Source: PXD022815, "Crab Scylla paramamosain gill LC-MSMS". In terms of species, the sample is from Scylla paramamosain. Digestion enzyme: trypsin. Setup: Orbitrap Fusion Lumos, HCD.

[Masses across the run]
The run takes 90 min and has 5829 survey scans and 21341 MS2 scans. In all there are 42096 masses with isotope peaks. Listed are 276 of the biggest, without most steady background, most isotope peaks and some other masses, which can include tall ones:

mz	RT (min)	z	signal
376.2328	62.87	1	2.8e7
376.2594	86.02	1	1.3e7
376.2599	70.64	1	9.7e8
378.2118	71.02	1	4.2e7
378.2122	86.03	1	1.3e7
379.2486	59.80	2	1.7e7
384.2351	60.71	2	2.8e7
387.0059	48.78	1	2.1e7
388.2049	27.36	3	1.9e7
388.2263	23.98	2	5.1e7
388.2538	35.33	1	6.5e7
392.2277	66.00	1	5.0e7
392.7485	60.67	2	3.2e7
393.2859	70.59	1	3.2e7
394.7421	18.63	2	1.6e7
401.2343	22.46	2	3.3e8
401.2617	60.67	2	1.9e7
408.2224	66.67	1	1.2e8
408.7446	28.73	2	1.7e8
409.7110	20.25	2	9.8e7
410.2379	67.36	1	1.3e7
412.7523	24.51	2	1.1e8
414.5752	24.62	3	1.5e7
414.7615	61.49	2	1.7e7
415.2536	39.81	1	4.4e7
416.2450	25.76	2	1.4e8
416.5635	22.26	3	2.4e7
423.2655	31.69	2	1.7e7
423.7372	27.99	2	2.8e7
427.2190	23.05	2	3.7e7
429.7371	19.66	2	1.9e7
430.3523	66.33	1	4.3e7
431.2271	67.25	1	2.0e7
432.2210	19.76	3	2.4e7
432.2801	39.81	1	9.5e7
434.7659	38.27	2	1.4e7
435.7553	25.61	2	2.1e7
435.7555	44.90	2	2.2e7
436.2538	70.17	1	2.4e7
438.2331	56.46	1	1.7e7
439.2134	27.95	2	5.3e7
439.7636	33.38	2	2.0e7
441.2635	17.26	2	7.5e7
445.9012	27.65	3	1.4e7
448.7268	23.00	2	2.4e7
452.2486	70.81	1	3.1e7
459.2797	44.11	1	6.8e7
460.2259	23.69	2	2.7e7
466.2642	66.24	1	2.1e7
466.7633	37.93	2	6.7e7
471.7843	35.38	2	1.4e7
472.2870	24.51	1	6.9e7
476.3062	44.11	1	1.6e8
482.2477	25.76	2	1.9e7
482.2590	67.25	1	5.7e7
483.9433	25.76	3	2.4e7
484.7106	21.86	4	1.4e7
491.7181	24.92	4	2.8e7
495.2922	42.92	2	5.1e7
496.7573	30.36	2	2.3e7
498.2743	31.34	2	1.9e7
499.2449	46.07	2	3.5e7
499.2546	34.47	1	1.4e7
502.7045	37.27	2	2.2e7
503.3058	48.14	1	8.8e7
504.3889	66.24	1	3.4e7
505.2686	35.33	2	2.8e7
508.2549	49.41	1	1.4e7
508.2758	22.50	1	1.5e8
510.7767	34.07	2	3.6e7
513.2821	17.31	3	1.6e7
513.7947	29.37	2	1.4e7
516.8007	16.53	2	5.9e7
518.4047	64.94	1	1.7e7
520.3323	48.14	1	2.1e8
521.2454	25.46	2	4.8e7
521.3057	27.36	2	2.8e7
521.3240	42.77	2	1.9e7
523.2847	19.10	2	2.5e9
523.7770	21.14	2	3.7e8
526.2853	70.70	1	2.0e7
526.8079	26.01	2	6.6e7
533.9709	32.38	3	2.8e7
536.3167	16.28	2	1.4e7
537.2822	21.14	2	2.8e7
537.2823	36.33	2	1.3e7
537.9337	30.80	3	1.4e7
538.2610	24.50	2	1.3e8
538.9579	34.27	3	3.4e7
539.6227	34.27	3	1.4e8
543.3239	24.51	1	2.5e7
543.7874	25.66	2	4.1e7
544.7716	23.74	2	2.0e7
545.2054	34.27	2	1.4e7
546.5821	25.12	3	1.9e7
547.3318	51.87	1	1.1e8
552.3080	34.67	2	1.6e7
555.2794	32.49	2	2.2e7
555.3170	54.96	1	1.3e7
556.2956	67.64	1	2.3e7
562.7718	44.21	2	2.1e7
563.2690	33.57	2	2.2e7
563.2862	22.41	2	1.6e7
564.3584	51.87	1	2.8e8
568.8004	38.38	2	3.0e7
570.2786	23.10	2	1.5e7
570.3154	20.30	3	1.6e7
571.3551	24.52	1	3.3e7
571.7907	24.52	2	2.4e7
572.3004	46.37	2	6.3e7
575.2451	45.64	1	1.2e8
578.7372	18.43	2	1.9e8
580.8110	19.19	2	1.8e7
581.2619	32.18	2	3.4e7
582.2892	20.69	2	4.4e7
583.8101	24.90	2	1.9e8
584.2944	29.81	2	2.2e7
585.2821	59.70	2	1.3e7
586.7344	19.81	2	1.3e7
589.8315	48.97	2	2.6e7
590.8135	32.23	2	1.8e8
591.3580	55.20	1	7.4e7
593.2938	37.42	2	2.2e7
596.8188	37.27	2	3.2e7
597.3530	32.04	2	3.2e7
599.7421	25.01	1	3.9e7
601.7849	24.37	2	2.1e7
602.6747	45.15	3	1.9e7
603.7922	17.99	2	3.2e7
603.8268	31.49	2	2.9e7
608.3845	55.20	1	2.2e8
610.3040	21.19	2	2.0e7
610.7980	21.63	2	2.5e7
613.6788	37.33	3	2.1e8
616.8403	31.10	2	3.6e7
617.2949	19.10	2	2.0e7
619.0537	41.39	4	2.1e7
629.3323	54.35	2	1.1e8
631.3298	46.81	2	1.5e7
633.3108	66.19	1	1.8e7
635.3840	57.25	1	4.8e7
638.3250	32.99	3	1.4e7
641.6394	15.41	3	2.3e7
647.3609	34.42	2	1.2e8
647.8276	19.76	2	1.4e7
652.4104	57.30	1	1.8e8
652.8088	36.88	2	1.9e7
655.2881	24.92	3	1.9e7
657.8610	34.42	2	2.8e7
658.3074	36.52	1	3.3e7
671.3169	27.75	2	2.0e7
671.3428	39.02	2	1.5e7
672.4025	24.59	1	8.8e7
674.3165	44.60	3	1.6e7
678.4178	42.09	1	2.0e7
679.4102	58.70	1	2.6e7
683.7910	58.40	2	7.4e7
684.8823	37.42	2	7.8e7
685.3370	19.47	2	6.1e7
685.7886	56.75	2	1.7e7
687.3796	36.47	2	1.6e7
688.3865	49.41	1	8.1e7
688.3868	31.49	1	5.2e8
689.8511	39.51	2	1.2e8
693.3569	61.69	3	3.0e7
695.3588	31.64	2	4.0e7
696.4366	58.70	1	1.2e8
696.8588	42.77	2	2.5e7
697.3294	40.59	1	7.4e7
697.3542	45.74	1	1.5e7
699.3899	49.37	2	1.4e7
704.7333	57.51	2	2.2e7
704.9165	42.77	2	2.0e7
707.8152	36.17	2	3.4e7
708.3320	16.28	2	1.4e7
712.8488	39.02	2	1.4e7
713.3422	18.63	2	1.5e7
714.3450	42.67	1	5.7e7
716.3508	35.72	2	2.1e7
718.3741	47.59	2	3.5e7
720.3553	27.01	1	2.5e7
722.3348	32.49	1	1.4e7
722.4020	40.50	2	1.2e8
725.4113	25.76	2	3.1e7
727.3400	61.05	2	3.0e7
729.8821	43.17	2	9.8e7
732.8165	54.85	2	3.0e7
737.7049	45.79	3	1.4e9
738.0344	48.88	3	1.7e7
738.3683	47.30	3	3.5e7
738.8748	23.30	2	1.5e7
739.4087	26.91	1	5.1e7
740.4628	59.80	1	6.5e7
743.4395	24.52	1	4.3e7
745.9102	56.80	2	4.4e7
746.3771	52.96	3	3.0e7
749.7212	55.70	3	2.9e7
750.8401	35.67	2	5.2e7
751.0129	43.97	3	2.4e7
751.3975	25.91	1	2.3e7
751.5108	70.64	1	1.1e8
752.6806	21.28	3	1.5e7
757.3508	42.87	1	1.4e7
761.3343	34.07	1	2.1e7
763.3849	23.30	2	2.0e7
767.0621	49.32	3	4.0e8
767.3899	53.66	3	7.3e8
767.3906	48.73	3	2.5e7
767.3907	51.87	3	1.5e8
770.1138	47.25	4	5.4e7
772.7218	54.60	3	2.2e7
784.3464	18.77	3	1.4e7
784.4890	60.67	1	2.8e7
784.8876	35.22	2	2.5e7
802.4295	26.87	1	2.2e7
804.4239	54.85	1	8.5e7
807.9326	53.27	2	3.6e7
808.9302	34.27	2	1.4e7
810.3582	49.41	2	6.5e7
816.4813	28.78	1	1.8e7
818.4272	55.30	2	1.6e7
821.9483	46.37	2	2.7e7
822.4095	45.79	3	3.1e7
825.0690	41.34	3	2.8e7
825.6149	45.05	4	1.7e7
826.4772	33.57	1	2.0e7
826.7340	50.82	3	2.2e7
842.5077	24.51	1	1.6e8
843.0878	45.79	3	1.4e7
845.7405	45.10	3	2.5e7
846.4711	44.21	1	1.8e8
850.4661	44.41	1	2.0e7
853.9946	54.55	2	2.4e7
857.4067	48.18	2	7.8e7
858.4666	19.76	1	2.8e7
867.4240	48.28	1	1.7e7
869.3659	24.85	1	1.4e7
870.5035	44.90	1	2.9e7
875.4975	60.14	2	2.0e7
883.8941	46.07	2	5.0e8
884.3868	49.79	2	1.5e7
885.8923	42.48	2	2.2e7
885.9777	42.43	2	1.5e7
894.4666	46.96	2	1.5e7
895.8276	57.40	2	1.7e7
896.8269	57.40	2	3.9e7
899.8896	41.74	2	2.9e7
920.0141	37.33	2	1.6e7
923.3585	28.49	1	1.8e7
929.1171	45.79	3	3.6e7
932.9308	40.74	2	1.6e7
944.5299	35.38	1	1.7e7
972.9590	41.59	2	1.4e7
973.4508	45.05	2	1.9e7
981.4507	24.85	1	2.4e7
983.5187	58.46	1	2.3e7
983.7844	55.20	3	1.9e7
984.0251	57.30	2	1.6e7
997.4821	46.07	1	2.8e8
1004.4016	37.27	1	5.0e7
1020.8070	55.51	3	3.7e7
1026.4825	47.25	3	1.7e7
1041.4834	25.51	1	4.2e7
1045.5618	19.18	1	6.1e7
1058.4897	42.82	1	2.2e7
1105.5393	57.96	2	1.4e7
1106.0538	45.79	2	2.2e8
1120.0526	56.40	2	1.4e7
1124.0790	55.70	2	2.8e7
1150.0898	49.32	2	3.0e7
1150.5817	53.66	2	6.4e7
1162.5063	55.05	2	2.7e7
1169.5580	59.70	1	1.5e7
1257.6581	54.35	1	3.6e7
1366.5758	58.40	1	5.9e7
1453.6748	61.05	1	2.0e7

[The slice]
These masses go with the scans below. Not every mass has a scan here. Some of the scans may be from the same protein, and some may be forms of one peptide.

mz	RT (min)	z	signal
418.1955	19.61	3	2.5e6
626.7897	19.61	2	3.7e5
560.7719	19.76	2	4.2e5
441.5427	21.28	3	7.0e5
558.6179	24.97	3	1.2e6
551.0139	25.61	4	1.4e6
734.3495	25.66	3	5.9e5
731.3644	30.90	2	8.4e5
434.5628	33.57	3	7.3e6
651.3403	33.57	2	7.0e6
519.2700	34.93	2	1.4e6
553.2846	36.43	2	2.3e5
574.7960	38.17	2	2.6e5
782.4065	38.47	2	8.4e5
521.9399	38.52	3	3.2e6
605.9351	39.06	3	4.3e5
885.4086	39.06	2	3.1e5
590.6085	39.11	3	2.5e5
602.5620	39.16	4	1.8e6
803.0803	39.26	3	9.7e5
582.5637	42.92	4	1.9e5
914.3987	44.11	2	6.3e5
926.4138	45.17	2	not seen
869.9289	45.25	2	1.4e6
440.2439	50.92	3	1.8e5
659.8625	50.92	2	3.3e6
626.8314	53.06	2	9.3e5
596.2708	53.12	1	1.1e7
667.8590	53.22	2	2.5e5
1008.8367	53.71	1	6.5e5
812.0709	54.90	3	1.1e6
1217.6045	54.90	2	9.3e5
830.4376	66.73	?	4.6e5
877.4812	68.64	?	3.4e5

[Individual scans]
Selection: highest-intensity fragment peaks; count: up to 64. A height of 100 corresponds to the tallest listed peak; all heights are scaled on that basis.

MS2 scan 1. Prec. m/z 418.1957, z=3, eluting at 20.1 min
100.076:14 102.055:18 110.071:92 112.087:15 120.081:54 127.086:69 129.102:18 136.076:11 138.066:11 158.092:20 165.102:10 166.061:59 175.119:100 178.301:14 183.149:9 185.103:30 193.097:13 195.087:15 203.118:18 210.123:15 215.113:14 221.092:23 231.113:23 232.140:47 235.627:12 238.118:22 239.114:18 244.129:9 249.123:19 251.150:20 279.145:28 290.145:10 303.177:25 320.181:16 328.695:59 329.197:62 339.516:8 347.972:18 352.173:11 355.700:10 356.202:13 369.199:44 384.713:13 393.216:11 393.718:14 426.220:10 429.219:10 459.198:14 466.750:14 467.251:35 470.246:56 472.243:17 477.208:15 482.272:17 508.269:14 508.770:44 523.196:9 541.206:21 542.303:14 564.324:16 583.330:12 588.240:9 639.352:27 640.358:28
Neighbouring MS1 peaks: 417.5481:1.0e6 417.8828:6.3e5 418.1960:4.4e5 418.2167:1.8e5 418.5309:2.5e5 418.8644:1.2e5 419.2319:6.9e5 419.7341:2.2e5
Fragment ions: E immonium (102.055); H immonium (110.071); R-NH3 immonium (112.087); a1 (138.066); y1-NH3 (158.092); b1 (166.061); y1 (175.119); y3++ (185.103); y2-NH3 (215.113); y2 (232.140); y4++ (235.627); a2 (251.150); b2 (279.145); y3-NH3 (352.173); y3 (369.199); y4 (470.246); b4-CH4SO (477.208); b4-H2O (523.196); b4 (541.206); y5 (583.330)
Rank 1: (+27.99)-HLM(+15.99)DELTHGR [0.85]
Source protein: Cryptocyanin (O3P69_003805, A0AAW0UDB6)

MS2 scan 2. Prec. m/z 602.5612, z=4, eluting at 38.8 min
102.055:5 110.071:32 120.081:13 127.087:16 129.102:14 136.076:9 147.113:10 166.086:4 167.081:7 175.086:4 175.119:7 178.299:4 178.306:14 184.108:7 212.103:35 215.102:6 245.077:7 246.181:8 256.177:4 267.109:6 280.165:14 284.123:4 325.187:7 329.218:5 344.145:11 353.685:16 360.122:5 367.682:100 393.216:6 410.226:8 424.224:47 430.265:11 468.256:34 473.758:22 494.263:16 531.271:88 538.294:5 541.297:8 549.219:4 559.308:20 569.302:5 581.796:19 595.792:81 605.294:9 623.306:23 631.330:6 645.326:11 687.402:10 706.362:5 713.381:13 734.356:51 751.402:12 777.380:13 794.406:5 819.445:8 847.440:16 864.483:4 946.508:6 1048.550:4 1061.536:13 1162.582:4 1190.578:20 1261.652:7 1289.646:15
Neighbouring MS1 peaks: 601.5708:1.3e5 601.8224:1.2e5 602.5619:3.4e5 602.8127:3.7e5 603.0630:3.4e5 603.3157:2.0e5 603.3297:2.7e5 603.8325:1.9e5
Fragment ions: E immonium (102.055); H immonium (110.071); b2-NH3++ (120.081); y1-H2O (129.102); y1 (147.113); int PN-CO (184.108); int PN (212.103); int VD (215.102); int DE (245.077); y2 (246.181); b2 (256.177); int EH (267.109); int PNI (325.187); y3-CH4SO (329.218); int VDE (344.145); b6++ (367.682); y3 (393.216); b7++ (424.224); y4-CH4SO (430.265); b4 (468.256); b8++ (473.758); y4 (494.263); b9++ (531.271); y5-CH4SO (559.308); b10++ (595.792); y5-H2O (605.294); y5 (623.306); b11++ (645.326); a6 (706.362); b6 (734.356); y6-NH3 (777.380); y6 (794.406); a7 (819.445); b7 (847.440); b8 (946.508); b9 (1061.536); a10 (1162.582); b10 (1190.578); a11 (1261.652); b11 (1289.646)
Rank 1: RVPDEHIVDEVPNIK(+43.01)ETM(+15.99)VK [0.85]
Source protein: Cryptocyanin (O3P69_003805, A0AAW0UDB6)

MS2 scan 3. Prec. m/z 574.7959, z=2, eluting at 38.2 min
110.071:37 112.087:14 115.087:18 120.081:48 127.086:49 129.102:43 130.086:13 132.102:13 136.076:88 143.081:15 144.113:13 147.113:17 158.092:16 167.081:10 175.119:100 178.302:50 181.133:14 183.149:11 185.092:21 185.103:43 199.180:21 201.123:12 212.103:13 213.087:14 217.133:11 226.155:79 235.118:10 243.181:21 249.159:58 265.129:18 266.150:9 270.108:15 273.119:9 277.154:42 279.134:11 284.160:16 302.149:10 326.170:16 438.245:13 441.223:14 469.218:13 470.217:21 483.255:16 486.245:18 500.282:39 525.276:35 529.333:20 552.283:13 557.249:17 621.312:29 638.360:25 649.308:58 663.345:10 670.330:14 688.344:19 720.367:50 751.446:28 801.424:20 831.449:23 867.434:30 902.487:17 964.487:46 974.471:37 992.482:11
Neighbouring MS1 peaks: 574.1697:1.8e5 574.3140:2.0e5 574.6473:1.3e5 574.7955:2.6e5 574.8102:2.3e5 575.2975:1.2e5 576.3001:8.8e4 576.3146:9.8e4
Fragment ions: R-NH3 immonium (112.087); F immonium (120.081); Y immonium (136.076); y1-NH3 (158.092); y1 (175.119); b1 (185.103); b2-NH3 (265.129); y2-NH3 (273.119); int PFG (302.149); int PLD (326.170); b4-NH3 (469.218); y4-NH3 (483.255); b4 (486.245); y4 (500.282); a5 (621.312); b5 (649.308); y5 (663.345); y6 (720.367); y7 (867.434); y8 (964.487); b8 (974.471)
Rank 1: (+27.99)-RPFGYPLDR [0.90]
Source protein: Cryptocyanin (O3P69_003805, A0AAW0UDB6)

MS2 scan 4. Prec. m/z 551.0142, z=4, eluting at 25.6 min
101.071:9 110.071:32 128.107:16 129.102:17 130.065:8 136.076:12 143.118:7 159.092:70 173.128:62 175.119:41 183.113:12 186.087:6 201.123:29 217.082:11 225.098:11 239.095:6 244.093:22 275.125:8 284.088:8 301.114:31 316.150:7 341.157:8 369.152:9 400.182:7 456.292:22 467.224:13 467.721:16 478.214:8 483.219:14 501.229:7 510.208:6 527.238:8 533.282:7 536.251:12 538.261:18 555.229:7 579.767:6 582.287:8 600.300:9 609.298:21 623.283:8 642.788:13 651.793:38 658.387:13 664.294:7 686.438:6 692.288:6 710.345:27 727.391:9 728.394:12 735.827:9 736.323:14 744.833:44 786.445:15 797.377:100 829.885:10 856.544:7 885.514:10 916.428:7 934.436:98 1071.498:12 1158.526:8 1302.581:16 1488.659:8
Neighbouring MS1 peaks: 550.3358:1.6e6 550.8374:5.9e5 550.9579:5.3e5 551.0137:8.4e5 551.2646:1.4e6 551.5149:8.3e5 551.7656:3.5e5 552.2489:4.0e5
Fragment ions: Q immonium (101.071); H immonium (110.071); Y immonium (136.076); W immonium (159.092); a2 (173.128); y1 (175.119); b2-H2O (183.113); int QG (186.087); b2 (201.123); int SH (225.098); int DQ (244.093); int HH (275.125); int DQG (301.114); int TVD (316.150); int GSSH (369.152); int VDQG (400.182); y3 (467.224); y8++ (467.721); y9++ (536.251); y4 (538.261); y10++ (579.767); b6-H2O (582.287); b6 (600.300); y5 (609.298); y11++ (623.283); y12-H2O++ (642.788); y12++ (651.793); y6 (710.345); y13-H2O++ (735.827); y13-NH3++ (736.323); y13++ (744.833); y7 (797.377); y15++ (829.885); y8-H2O (916.428); y8 (934.436); y9 (1071.498); y10 (1158.526); y12 (1302.581); y13 (1488.659)
Rank 1: VTVDQGIWGSSHHSTAAYER [0.99]
Source protein: MICOS complex subunit MIC13 (O3P69_016338, A0AAW0TFM3)

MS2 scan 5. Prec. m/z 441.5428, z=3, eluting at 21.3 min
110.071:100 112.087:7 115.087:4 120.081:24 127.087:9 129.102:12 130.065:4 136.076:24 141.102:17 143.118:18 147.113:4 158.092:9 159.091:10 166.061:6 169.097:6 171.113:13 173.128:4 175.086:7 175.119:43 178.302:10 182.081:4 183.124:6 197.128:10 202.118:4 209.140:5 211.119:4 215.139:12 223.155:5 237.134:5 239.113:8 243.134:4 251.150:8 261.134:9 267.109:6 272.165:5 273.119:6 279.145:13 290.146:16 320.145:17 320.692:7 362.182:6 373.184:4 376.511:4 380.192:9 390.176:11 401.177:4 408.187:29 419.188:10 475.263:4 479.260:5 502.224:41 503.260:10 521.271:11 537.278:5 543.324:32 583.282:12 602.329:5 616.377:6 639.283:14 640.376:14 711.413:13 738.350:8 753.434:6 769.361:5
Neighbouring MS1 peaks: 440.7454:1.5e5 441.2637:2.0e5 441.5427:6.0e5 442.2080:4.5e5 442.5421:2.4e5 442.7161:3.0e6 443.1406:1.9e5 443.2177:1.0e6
Fragment ions: H immonium (110.071); R-NH3 immonium (112.087); y1-NH3 (158.092); y1 (175.119); a2 (251.150); y2-NH3 (273.119); b2 (279.145); y2 (290.146); a3 (380.192); b3-H2O (390.176); y3-H2O (401.177); b3 (408.187); y3 (419.188); int HEIV (479.260); y4-CH4SO (502.224); b4-H2O (503.260); b4 (521.271); b5-H2O (602.329); y5-CH4SO (639.283); y6-CH4SO (738.350)
Rank 1: (+27.99)-IHEIVHM(+15.99)EDR [0.85]
Source protein: Cryptocyanin (O3P69_003805, A0AAW0UDB6)

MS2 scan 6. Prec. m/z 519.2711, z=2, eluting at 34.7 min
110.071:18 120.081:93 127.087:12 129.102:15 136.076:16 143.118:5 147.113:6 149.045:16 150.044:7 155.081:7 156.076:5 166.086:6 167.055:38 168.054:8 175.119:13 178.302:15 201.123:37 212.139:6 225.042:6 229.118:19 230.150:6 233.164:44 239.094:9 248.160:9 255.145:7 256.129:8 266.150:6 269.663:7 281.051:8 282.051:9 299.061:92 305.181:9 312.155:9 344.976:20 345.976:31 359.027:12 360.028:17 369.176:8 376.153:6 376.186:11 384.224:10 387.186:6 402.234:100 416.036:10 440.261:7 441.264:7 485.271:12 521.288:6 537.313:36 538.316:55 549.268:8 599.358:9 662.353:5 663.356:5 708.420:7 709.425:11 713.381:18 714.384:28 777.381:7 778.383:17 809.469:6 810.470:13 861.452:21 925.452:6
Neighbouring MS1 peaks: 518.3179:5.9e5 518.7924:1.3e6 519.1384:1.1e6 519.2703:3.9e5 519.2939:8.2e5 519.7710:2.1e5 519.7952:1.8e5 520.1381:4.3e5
Fragment ions: F immonium (120.081); y1-H2O (129.102); y1 (147.113); y2-H2O (230.150); a2 (233.164); y2 (248.160); int PGT (256.129); y3 (305.181); int DIM(+15.99) (376.153); b3 (376.186); y4-H2O (384.224); y4 (402.234); y5-CH4SO (485.271); y5 (549.268); y6 (662.353); y7-CH4SO (713.381); y7 (777.381)
Rank 1: LFDIM(+15.99)PGTK [0.99]
Source protein: MICOS complex subunit MIC13 (O3P69_016338, A0AAW0TFM3)

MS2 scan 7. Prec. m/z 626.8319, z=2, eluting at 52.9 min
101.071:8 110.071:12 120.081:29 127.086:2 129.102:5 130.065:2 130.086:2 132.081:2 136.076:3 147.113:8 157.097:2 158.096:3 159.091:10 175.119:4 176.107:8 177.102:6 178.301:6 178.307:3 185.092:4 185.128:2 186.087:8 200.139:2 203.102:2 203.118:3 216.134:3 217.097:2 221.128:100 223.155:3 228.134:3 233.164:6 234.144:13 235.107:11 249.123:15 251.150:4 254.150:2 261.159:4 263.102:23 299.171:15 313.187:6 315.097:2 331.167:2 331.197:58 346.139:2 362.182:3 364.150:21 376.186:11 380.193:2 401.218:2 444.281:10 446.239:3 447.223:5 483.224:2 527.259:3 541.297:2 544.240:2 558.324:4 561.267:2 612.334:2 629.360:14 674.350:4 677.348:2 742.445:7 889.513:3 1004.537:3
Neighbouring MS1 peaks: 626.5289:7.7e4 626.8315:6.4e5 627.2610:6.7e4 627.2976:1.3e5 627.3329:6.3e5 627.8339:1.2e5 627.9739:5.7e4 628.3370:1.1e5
Fragment ions: F immonium (120.081); y1-H2O (129.102); y1-NH3 (130.086); y1 (147.113); int PS-CO (157.097); int PS (185.092); int IA (185.128); int AN (186.087); int NL-CO (200.139); y2-H2O (216.134); a2 (221.128); int NL (228.134); int FI-CO (233.164); y2 (234.144); int FD-CO (235.107); b2 (249.123); int FI (261.159); int FD (263.102); int IAN (299.171); y3-H2O (313.187); y3 (331.197); b3-H2O (346.139); b3 (364.150); int DFI (376.186); y4 (444.281); int FIAN (446.239); int DFIA (447.223); y5-NH3 (541.297); y5 (558.324); y6-NH3 (612.334); y6 (629.360); y7 (742.445); y8 (889.513); y9 (1004.537)
Rank 1: TFDFIANLPSK [0.99]
Source protein: MICOS complex subunit MIC13 (O3P69_016338, A0AAW0TFM3)

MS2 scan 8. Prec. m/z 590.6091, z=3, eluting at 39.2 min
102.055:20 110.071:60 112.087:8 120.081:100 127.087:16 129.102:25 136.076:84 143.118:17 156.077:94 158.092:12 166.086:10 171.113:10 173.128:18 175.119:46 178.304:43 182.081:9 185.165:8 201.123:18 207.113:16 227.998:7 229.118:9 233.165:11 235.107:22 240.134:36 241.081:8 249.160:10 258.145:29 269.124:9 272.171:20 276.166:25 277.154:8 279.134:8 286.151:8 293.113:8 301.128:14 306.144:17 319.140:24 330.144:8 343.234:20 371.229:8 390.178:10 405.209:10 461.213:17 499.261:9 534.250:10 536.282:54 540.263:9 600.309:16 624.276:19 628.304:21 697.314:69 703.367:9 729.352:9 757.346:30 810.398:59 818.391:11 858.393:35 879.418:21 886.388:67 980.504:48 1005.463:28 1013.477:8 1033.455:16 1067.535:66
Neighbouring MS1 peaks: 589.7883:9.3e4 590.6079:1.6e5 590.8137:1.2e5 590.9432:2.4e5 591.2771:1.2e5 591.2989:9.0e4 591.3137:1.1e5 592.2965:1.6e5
Fragment ions: a1 (102.055); H immonium (110.071); R-NH3 immonium (112.087); F immonium (120.081); Y immonium (136.076); y1 (156.077); b2-NH3 (269.124); b2 (286.151); y2-H2O (301.128); b5-NH3++ (306.144); y2 (319.140); y3 (390.178); y4 (461.213); b4 (499.261); a5 (600.309); y5 (624.276); b5 (628.304); a6 (729.352); b6 (757.346); a7 (858.393); b7 (886.388); a8 (1005.463); y8 (1013.477); b8 (1033.455)
Rank 1: ERVNEEEFIYAAYH [0.99]
Source protein: Cryptocyanin (O3P69_003805, A0AAW0UDB6)

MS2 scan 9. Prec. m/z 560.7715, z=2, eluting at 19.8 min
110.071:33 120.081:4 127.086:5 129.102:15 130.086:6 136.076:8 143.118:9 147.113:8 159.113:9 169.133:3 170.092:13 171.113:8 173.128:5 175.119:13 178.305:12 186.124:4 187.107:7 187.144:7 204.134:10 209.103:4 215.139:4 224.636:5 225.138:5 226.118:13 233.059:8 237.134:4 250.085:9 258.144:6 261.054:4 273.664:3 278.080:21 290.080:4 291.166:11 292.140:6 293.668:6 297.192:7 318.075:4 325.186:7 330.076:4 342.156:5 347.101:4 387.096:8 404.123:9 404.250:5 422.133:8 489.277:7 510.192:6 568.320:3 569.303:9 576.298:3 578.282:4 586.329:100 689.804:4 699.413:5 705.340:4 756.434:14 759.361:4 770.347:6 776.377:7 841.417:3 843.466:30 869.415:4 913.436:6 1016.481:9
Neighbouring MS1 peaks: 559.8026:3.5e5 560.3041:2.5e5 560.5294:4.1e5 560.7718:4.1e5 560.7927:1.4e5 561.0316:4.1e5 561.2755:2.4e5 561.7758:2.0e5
Fragment ions: int GI-CO (143.118); int VS-CO (159.113); int GI (171.113); y1 (175.119); int VS (187.107); int PGA (226.118); a2 (250.085); int SGI (258.144); b2-NH3 (261.054); b2 (278.080); y6++ (293.668); int GIPG (325.186); b3-H2O (347.101); b4-H2O (404.123); b4 (422.133); y5 (489.277); y6-H2O (568.320); y6-NH3 (569.303); y6 (586.329); y7 (699.413); y8 (756.434); y9 (843.466)
Rank 1: NM(+31.99)SGIPGAVSR [0.85]
Source protein: Mitochondrial ATP synthase F chain (O3P69_001614, A0AAW0V2Q0)

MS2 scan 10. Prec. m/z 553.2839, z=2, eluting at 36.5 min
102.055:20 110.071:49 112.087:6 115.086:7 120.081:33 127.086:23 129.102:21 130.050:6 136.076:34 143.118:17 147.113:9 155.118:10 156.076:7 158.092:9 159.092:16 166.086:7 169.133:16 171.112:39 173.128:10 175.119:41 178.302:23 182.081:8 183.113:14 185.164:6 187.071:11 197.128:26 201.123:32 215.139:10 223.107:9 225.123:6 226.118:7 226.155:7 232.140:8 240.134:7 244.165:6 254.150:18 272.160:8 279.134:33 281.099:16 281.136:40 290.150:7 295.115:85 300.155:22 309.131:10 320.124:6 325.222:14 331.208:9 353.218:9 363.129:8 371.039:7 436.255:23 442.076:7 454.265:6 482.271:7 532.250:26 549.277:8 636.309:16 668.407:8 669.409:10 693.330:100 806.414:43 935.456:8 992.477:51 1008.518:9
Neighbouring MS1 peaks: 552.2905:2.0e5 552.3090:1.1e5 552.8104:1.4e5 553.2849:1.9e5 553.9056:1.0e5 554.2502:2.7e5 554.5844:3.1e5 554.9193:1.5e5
Fragment ions: E immonium (102.055); R-NH3 immonium (112.087); a2 (143.118); y1-NH3 (158.092); W immonium (159.092); b2 (171.112); y1 (175.119); y2 (232.140); a3 (272.160); b3 (300.155); y3 (331.208); int GSW(+31.99) (363.129); y4-NH3 (532.250); y4 (549.277); y5 (636.309); y6 (693.330); y7 (806.414); y8 (935.456); y9 (992.477)
Rank 1: LGELGSW(+31.99)VGR [0.90]
Source protein: Mitochondrial ATP synthase F chain (O3P69_001614, A0AAW0V2Q0)

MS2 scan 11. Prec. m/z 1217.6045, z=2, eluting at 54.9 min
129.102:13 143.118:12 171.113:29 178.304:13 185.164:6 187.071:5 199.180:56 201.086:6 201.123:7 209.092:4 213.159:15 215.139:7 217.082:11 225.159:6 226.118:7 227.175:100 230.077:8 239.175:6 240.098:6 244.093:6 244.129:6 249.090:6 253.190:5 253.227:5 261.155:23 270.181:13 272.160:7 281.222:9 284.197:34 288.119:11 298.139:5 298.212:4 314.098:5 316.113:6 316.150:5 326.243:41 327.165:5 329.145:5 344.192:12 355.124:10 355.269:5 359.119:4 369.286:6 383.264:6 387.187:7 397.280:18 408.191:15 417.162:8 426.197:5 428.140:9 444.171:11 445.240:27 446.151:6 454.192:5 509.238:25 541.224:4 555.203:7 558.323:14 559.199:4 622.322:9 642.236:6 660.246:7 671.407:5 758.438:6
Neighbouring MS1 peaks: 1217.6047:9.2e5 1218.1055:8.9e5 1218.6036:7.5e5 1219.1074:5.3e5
Fragment ions: y1-H2O (129.102); a2 (199.180); b2 (227.175); y2-NH3 (244.129); y2 (261.155); int VAV (270.181); int AVT (272.160); int LVA (284.197); int TDA (288.119); int VTD-H2O (298.139); int DAE (316.113); int VTD (316.150); b3 (326.243); int AEQ (329.145); y3-CH4SO (344.192); int NDE (359.119); a4 (369.286); int LVAV (383.264); int AVTD (387.187); b4 (397.280); y3 (408.191); int TDAE (417.162); int DAEQ (444.171); y4-CH4SO (445.240); int NDES (446.151); y4 (509.238); y5-CH4SO (558.323); y5 (622.322); y6-CH4SO (671.407); y7-CH4SO (758.438)
Rank 1: LLVAVTDAEQDVNDESIITM(+15.99)NK [0.90]
Source protein: Cryptocyanin (O3P69_003805, A0AAW0UDB6) (or a close relative)

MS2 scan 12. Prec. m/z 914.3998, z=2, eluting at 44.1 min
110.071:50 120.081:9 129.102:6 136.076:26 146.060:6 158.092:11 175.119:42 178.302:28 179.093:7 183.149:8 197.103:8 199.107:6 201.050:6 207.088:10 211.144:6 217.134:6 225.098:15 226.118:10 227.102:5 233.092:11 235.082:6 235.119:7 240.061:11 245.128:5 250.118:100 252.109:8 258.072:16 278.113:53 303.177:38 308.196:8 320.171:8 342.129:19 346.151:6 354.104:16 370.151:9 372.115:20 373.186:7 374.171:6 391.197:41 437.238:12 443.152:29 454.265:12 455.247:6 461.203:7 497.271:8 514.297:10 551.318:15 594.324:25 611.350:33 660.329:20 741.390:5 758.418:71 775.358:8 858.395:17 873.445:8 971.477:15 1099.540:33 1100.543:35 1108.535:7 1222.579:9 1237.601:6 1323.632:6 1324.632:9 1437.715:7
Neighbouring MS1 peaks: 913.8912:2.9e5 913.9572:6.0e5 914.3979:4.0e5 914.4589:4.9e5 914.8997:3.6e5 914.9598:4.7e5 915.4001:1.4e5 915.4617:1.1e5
Fragment ions: H immonium (110.071); y1-NH3 (158.092); y1 (175.119); b2 (201.050); b3-H2O (240.061); b3 (258.072); y3 (303.177); b4-H2O (354.104); b4 (372.115); b5 (443.152); y6 (660.329); y7 (775.358); y8-CH4SO (858.395); y9-CH4SO (971.477); y10-CH4SO (1108.535); y11-CH4SO (1222.579)
Rank 1: (+27.99)-DGGNAVNHLM(+15.99)DELDAGR [0.85]
Source protein: Tyrosinase copper-binding domain-containing protein (O3P69_004988, A0AAW0UDF1)

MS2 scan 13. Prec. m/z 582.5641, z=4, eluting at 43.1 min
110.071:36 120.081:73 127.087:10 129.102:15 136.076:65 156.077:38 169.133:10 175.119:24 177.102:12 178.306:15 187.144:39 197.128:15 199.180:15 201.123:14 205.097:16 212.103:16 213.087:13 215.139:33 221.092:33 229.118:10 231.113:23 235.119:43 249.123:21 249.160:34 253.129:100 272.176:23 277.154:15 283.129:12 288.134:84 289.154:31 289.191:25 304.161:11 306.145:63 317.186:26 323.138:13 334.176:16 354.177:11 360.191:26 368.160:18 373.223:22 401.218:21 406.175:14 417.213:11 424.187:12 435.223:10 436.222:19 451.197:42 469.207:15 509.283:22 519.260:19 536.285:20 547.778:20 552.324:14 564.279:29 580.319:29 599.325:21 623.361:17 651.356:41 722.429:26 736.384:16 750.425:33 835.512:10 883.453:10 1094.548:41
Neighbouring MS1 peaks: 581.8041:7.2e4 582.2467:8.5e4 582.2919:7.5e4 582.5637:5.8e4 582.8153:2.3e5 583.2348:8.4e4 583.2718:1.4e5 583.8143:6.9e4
Fragment ions: H immonium (110.071); F immonium (120.081); y1 (175.119); int PNAA (354.177); int EQPN (469.207); b4 (509.283); y9++ (547.778); a5 (552.324); b5 (580.319); y5 (599.325); a6 (623.361); b6 (651.356); a7 (722.429); y6 (736.384); b7 (750.425); y7 (883.453); y9 (1094.548)
Rank 1: (+27.99)-RIPNAAVLLEQPNFHSHTVR [0.35]
Source protein: Tyrosinase copper-binding domain-containing protein (O3P69_004988, A0AAW0UDF1), if the peptide is right

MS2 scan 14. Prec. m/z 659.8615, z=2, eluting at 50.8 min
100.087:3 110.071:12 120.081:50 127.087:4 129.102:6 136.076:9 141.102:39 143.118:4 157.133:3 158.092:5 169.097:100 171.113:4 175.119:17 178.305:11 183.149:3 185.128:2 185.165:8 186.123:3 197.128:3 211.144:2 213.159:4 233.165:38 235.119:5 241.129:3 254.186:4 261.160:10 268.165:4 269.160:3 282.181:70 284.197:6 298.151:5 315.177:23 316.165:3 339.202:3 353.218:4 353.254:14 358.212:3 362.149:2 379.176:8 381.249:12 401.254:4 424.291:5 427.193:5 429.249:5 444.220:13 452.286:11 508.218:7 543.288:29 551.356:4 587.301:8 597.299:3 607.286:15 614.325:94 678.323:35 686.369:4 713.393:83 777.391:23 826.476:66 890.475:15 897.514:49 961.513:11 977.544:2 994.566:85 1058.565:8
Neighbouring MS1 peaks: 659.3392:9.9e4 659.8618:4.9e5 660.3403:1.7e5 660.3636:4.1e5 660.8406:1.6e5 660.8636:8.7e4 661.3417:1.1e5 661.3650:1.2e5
Fragment ions: F immonium (120.081); y1-NH3 (158.092); y1 (175.119); a2 (233.165); b2 (261.160); int LPA (282.181); int ALV (284.197); y3-CH4SO (315.177); b3 (358.212); y3-NH3 (362.149); y3 (379.176); int PALV (381.249); a4 (401.254); b4 (429.249); y4-CH4SO (444.220); int PALVA (452.286); y4 (508.218); y5-CH4SO (543.288); int PALVAV (551.356); y5 (607.286); y6-CH4SO (614.325); y6 (678.323); y7-CH4SO (713.393); y7 (777.391); y8-CH4SO (826.476); y8 (890.475); y9-CH4SO (897.514); y9 (961.513); y10-CH4SO (994.566); y10 (1058.565)
Rank 1: FLPALVAVEGM(+15.99)R [0.99]
Source protein: N(4)-(beta-N-acetylglucosaminyl)-L-asparaginase (O3P69_010839, A0AAW0TFI1)

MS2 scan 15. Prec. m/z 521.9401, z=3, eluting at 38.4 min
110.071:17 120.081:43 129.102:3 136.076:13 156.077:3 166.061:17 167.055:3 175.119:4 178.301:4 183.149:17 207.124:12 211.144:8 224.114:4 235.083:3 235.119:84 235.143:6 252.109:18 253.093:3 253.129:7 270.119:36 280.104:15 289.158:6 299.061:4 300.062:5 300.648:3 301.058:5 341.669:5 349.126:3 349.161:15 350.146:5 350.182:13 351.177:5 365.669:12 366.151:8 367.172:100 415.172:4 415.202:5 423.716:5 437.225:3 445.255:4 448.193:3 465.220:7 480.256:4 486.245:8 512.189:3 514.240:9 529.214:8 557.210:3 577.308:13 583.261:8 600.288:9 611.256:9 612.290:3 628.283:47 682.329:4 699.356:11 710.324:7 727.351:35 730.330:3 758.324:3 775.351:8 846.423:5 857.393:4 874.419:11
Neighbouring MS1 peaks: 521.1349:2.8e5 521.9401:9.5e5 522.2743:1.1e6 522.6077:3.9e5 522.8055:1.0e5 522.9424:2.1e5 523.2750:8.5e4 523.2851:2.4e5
Fragment ions: H immonium (110.071); F immonium (120.081); Y immonium (136.076); int IP-CO (183.149); int PH-CO (207.124); int IP (211.144); int PH (235.119); a2 (235.143); y2-H2O (252.109); y2-NH3 (253.093); y2 (270.119); y5++ (289.158); y3-H2O (349.161); y3-NH3 (350.146); int HNV (351.177); int NHN (366.151); y3 (367.172); int YNH (415.172); int PIPH (445.255); int NHNV (465.220); y4 (480.256); a4 (486.245); b4 (514.240); int YNHN (529.214); y5 (577.308); a5 (600.288); b5-NH3 (611.256); b5 (628.283); a6 (699.356); b6-NH3 (710.324); b6 (727.351); a7 (846.423); b7-NH3 (857.393); b7 (874.419)
Rank 1: VYNHNVFIPIPHN [0.99]
Source protein: a variant or close relative of Cryptocyanin (O3P69_003805, A0AAW0UDB6)

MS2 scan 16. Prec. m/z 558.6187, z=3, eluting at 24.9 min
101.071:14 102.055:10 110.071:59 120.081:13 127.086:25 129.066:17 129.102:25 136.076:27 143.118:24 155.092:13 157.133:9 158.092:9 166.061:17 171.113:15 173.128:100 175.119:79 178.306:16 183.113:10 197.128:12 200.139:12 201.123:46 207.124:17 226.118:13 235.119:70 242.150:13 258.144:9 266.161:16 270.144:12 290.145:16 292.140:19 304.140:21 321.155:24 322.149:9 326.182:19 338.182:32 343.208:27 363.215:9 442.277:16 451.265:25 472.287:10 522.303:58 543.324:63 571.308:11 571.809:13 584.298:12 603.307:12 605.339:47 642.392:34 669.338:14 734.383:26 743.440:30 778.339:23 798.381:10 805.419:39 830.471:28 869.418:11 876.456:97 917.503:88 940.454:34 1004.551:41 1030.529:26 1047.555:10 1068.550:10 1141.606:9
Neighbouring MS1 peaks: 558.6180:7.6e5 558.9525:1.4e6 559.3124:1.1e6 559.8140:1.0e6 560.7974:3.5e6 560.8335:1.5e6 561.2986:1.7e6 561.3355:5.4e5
Fragment ions: -
Rank 1: unassigned

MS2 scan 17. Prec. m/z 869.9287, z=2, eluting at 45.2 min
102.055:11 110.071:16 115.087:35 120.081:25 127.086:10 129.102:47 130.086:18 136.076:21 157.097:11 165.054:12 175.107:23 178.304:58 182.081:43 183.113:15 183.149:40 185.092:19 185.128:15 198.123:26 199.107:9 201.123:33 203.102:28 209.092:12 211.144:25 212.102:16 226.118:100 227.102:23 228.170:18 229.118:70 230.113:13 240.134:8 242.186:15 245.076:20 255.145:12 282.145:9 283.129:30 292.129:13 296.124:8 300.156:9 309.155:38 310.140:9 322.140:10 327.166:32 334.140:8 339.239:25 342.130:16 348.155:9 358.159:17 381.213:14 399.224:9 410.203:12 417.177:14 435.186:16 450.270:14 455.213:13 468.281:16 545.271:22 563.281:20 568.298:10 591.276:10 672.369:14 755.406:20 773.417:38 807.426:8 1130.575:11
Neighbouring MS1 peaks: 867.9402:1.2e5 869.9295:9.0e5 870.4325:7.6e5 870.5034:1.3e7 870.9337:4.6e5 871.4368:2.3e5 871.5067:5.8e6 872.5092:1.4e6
Fragment ions: E immonium (102.055); F immonium (120.081); Y immonium (136.076); y1 (182.081); a2 (201.123); b2 (229.118); y2 (283.129); int TPQ-H2O (309.155); int TPQ (327.166); int EGF (334.140); int PLK (339.239); int DEP (342.130); b3 (358.159); int EGFT (435.186); b4 (455.213); int EPLK (468.281); b5 (568.298); y5-H2O (591.276); int PLKEGF (672.369); b7-H2O (807.426); b10 (1130.575)
Rank 1: LDEPLKEGFTPQTTY [0.99]
Source protein: Cryptocyanin (O3P69_003805, A0AAW0UDB6)

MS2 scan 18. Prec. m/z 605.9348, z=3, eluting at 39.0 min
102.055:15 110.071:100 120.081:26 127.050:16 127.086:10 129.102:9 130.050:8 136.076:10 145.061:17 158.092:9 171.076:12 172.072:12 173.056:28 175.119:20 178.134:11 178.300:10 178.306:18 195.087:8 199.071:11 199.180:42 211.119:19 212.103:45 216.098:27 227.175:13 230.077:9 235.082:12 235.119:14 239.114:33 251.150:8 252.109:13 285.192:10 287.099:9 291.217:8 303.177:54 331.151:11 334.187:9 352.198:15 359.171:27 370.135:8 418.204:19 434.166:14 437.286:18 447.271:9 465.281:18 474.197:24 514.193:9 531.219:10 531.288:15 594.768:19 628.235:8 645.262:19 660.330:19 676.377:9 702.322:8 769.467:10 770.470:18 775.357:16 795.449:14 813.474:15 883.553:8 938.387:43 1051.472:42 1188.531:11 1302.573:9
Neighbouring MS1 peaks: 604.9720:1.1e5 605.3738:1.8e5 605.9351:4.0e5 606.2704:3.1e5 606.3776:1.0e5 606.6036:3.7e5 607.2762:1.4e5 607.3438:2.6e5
Against scan 12, this peptide measures about 12.00 Da lighter. Recurring here: that scan's y1, y3, y6 and y7.
Fragment ions: E immonium (102.055); H immonium (110.071); a2 (145.061); y1-NH3 (158.092); b2 (173.056); y1 (175.119); b3 (230.077); y3 (303.177); y4 (418.204); y5 (531.288); y10++ (594.768); y6 (660.330); y7 (775.357); y8 (938.387); y9 (1051.472); y10 (1188.531); y11 (1302.573)
Rank 1: DGGNAVNHLM(+31.99)DELDAGR [0.90]
Source protein: Tyrosinase copper-binding domain-containing protein (O3P69_004988, A0AAW0UDF1)

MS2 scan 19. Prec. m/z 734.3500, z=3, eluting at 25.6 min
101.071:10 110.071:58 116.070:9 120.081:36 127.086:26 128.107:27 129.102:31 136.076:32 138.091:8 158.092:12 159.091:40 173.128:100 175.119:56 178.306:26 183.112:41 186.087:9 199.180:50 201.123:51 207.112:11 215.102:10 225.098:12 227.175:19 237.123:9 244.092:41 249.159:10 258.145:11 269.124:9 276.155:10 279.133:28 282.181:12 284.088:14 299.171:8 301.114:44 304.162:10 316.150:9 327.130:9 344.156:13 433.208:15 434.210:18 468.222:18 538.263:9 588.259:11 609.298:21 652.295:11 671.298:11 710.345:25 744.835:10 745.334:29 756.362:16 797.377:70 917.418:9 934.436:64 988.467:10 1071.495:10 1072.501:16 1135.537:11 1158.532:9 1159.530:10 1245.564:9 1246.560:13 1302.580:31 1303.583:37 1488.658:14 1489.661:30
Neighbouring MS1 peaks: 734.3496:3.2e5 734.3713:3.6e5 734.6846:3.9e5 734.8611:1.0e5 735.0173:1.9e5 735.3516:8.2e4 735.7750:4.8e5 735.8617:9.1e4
The same neutral mass as scan 4, in a different charge state and at about the same time. The peaks in common include scan 4's y6, y7, y8, y9, y10, y12, y13 and y13++.
Fragment ions: Q immonium (101.071); H immonium (110.071); Y immonium (136.076); y1-NH3 (158.092); W immonium (159.091); a2 (173.128); y1 (175.119); b2-H2O (183.112); int QG (186.087); b2 (201.123); int VD (215.102); int SH (225.098); int DQ (244.092); b3-H2O (282.181); int QGI (299.171); int DQG (301.114); y2 (304.162); int TVD (316.150); y4 (538.263); y5 (609.298); y6 (710.345); y13++ (744.835); y7 (797.377); y8-NH3 (917.418); y8 (934.436); y9 (1071.495); y10 (1158.532); y10 13C (1159.530); y11 (1245.564); y11 13C (1246.560); y12 (1302.580); y12 13C (1303.583); y13 (1488.658)
Rank 1: VTVDQGIWGSSHHSTAAYER [0.99]
Source protein: MICOS complex subunit MIC13 (O3P69_016338, A0AAW0TFM3)

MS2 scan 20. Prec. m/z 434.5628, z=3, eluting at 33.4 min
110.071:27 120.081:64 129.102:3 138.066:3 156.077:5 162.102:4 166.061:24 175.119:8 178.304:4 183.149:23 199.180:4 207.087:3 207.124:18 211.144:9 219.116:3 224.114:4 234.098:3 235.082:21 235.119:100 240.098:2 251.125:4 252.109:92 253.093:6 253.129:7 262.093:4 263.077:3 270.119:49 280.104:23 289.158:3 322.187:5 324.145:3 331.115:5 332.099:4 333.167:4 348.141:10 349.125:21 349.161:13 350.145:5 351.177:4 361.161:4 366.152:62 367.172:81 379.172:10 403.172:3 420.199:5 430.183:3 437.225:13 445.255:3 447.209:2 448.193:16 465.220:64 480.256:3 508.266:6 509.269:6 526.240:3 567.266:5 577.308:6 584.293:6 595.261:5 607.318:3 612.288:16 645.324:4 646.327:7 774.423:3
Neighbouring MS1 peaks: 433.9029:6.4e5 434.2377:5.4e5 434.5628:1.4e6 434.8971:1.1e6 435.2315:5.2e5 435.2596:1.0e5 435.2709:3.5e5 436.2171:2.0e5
Against scan 15, the neutral mass is about 262.13 Da lighter. Shared peaks include that scan's y2, y3, y4, y5 and y5++. Moved by the same mass: that scan's b4 to 252.109 (b2 here), b5 to 366.152 (b3 here), b6 to 465.220 (b4 here), b7 to 612.288 (b5 here).
Fragment ions: H immonium (110.071); F immonium (120.081); int IP-CO (183.149); int PH-CO (207.124); int IP (211.144); a2 (224.114); b2-H2O (234.098); b2-NH3 (235.082); int PH (235.119); b2 (252.109); y2-NH3 (253.093); y2 (270.119); y5++ (289.158); b3-H2O (348.141); b3-NH3 (349.125); y3-H2O (349.161); y3-NH3 (350.145); int HNV (351.177); b3 (366.152); y3 (367.172); a4 (437.225); int PIPH (445.255); b4-H2O (447.209); b4-NH3 (448.193); b4 (465.220); y4 (480.256); b9-NH3++ (508.266); y5 (577.308); a5 (584.293); b5-NH3 (595.261); b5 (612.288)
Rank 1: NHNVFIPIPHN [0.99]
Source protein: a variant or close relative of Cryptocyanin (O3P69_003805, A0AAW0UDB6)

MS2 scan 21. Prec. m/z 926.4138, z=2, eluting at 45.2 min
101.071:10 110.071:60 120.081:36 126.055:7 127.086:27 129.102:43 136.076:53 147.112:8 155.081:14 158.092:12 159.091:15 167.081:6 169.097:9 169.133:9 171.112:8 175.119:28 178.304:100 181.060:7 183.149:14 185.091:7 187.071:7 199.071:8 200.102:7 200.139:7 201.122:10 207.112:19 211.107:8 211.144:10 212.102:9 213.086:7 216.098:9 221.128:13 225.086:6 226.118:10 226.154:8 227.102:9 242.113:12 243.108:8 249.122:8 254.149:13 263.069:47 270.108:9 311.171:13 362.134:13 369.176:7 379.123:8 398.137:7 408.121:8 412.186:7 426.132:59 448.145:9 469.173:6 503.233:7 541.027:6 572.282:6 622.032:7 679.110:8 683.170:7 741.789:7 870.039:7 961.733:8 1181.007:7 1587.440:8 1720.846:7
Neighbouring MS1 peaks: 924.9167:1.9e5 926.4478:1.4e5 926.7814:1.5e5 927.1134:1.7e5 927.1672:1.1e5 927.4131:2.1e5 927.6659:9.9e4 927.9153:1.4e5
Fragment ions: -
Rank 1: no peptide assigned

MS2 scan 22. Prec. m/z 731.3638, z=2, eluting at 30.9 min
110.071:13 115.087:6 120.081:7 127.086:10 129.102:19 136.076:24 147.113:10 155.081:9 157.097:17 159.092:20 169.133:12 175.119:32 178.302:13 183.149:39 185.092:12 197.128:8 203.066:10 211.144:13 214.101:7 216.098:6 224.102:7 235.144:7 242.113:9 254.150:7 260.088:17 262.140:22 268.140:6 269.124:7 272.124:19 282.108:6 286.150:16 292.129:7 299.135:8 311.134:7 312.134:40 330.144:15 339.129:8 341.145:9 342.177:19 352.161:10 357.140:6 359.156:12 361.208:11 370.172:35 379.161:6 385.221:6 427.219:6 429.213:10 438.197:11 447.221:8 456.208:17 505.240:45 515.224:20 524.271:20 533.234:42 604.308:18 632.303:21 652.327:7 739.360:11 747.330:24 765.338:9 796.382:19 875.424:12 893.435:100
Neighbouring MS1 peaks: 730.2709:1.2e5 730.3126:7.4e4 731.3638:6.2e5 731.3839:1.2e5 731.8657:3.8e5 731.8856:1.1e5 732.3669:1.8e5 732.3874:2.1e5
Fragment ions: a2 (129.102); Y immonium (136.076); y1 (147.113); b2 (157.097); int SGA (216.098); int PGS-H2O (224.102); int PGS (242.113); int GDS (260.088); y2 (262.140); b3 (272.124); int GAY (292.129); int PGSG (299.135); b4-H2O (341.145); int GDSP (357.140); b4 (359.156); y3 (361.208); int PGSGA (370.172); int SGAY (379.161); b5-H2O (438.197); y9++ (447.221); b5 (456.208); y4 (524.271); int PGSGAY (533.234); y6 (652.327); y7 (739.360); y8 (796.382); y9-H2O (875.424); y9 (893.435)
Rank 1: VGDSPIPGSGAYVDK [0.99]
Source protein: N(4)-(beta-N-acetylglucosaminyl)-L-asparaginase (O3P69_010839, A0AAW0TFI1)

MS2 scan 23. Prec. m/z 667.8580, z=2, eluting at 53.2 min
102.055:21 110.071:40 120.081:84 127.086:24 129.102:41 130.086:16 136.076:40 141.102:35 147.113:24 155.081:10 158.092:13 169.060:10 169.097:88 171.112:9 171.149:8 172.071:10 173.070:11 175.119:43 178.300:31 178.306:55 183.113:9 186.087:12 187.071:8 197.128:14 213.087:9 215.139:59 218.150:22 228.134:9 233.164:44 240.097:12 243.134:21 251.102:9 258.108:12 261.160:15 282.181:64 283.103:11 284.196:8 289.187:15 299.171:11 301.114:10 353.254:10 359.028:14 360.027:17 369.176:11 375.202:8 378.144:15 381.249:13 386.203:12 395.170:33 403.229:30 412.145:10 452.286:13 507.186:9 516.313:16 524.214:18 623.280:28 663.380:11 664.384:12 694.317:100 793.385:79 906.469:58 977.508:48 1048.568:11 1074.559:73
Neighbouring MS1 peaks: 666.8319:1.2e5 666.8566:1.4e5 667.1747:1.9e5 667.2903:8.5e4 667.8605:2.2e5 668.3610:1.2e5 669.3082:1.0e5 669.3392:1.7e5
Compared with scan 14, this peptide measures about 15.99 Da heavier. Shared peaks include scan 14's b2 and y1. Shifted by that mass: that scan's y3 to 395.170, y4 to 524.214, y5 to 623.280, y6 to 694.317, y7 to 793.385.
Fragment ions: E immonium (102.055); F immonium (120.081); int PA-CO (141.102); y1-NH3 (158.092); int EG-H2O (169.060); int PA (169.097); int VA (171.112); y1 (175.119); int EG (187.071); a2 (233.164); b2 (261.160); int LPA (282.181); int ALV (284.196); y3-NH3 (378.144); int PALV (381.249); y3 (395.170); int PALVA (452.286); y4-NH3 (507.186); y4 (524.214); y5 (623.280); y6 (694.317); y7 (793.385); y8 (906.469); y9 (977.508); y10 (1074.559)
Rank 1: FLPALVAVEGM(+31.99)R [0.85]
Source protein: N(4)-(beta-N-acetylglucosaminyl)-L-asparaginase (O3P69_010839, A0AAW0TFI1)

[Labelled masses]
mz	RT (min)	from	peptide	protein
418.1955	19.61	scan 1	(+27.99)-HLM(+15.99)DELTHGR	Cryptocyanin (A0AAW0UDB6)
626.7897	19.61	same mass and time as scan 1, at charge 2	(+27.99)-HLM(+15.99)DELTHGR	Cryptocyanin (A0AAW0UDB6)
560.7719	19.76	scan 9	NM(+31.99)SGIPGAVSR	Mitochondrial ATP synthase F chain (A0AAW0V2Q0)
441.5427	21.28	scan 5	(+27.99)-IHEIVHM(+15.99)EDR	Cryptocyanin (A0AAW0UDB6)
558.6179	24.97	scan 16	unassigned	-
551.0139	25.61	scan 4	VTVDQGIWGSSHHSTAAYER	MICOS complex subunit MIC13 (A0AAW0TFM3)
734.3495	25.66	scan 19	VTVDQGIWGSSHHSTAAYER	MICOS complex subunit MIC13 (A0AAW0TFM3)
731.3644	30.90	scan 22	VGDSPIPGSGAYVDK	N(4)-(beta-N-acetylglucosaminyl)-L-asparaginase (A0AAW0TFI1)
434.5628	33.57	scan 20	NHNVFIPIPHN	a variant or close relative of Cryptocyanin (A0AAW0UDB6)
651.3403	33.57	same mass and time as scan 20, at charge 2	NHNVFIPIPHN	a variant or close relative of Cryptocyanin (A0AAW0UDB6)
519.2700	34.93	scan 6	LFDIM(+15.99)PGTK	MICOS complex subunit MIC13 (A0AAW0TFM3)
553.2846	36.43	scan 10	LGELGSW(+31.99)VGR	Mitochondrial ATP synthase F chain (A0AAW0V2Q0)
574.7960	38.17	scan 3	(+27.99)-RPFGYPLDR	Cryptocyanin (A0AAW0UDB6)
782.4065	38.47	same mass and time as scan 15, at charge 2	VYNHNVFIPIPHN	a variant or close relative of Cryptocyanin (A0AAW0UDB6)
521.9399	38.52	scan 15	VYNHNVFIPIPHN	a variant or close relative of Cryptocyanin (A0AAW0UDB6)
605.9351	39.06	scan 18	DGGNAVNHLM(+31.99)DELDAGR	Tyrosinase copper-binding domain-containing protein (A0AAW0UDF1)
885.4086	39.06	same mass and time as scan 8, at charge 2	ERVNEEEFIYAAYH	Cryptocyanin (A0AAW0UDB6)
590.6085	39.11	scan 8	ERVNEEEFIYAAYH	Cryptocyanin (A0AAW0UDB6)
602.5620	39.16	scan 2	RVPDEHIVDEVPNIK(+43.01)ETM(+15.99)VK	Cryptocyanin (A0AAW0UDB6)
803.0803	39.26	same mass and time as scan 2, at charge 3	RVPDEHIVDEVPNIK(+43.01)ETM(+15.99)VK	Cryptocyanin (A0AAW0UDB6)
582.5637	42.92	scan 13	(+27.99)-RIPNAAVLLEQPNFHSHTVR (only a guess)	Tyrosinase copper-binding domain-containing protein (A0AAW0UDF1), if the peptide is right
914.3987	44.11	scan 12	(+27.99)-DGGNAVNHLM(+15.99)DELDAGR	Tyrosinase copper-binding domain-containing protein (A0AAW0UDF1)
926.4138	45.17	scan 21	unassigned	-
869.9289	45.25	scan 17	LDEPLKEGFTPQTTY	Cryptocyanin (A0AAW0UDB6)
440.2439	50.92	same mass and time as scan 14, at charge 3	FLPALVAVEGM(+15.99)R	N(4)-(beta-N-acetylglucosaminyl)-L-asparaginase (A0AAW0TFI1)
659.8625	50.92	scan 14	FLPALVAVEGM(+15.99)R	N(4)-(beta-N-acetylglucosaminyl)-L-asparaginase (A0AAW0TFI1)
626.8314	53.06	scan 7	TFDFIANLPSK	MICOS complex subunit MIC13 (A0AAW0TFM3)
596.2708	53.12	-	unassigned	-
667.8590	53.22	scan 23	FLPALVAVEGM(+31.99)R	N(4)-(beta-N-acetylglucosaminyl)-L-asparaginase (A0AAW0TFI1)
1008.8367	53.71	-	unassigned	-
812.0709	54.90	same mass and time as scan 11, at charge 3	LLVAVTDAEQDVNDESIITM(+15.99)NK	Cryptocyanin (A0AAW0UDB6) (or a close relative)
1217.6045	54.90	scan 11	LLVAVTDAEQDVNDESIITM(+15.99)NK	Cryptocyanin (A0AAW0UDB6) (or a close relative)
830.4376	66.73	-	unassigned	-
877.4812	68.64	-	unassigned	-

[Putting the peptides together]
- Scans 1, 2, 3, 5, 8, 11, 15, 17 and 20: 9 peptides of Cryptocyanin (O3P69_003805, A0AAW0UDB6) or of its close relatives.
- Scans 4, 6, 7 and 19: 3 peptides of MICOS complex subunit MIC13 (O3P69_016338, A0AAW0TFM3). These scans cover residues 23-51 and 81-91 of its 150 residues.
- Scans 9 and 10: 2 peptides of Mitochondrial ATP synthase F chain (O3P69_001614, A0AAW0V2Q0). These scans cover residues 36-45 and 47-57 of its 106 residues.
- Scans 14, 22 and 23: 2 peptides of N(4)-(beta-N-acetylglucosaminyl)-L-asparaginase (O3P69_010839, A0AAW0TFI1). These scans cover residues 249-263 and 280-291 of its 358 residues.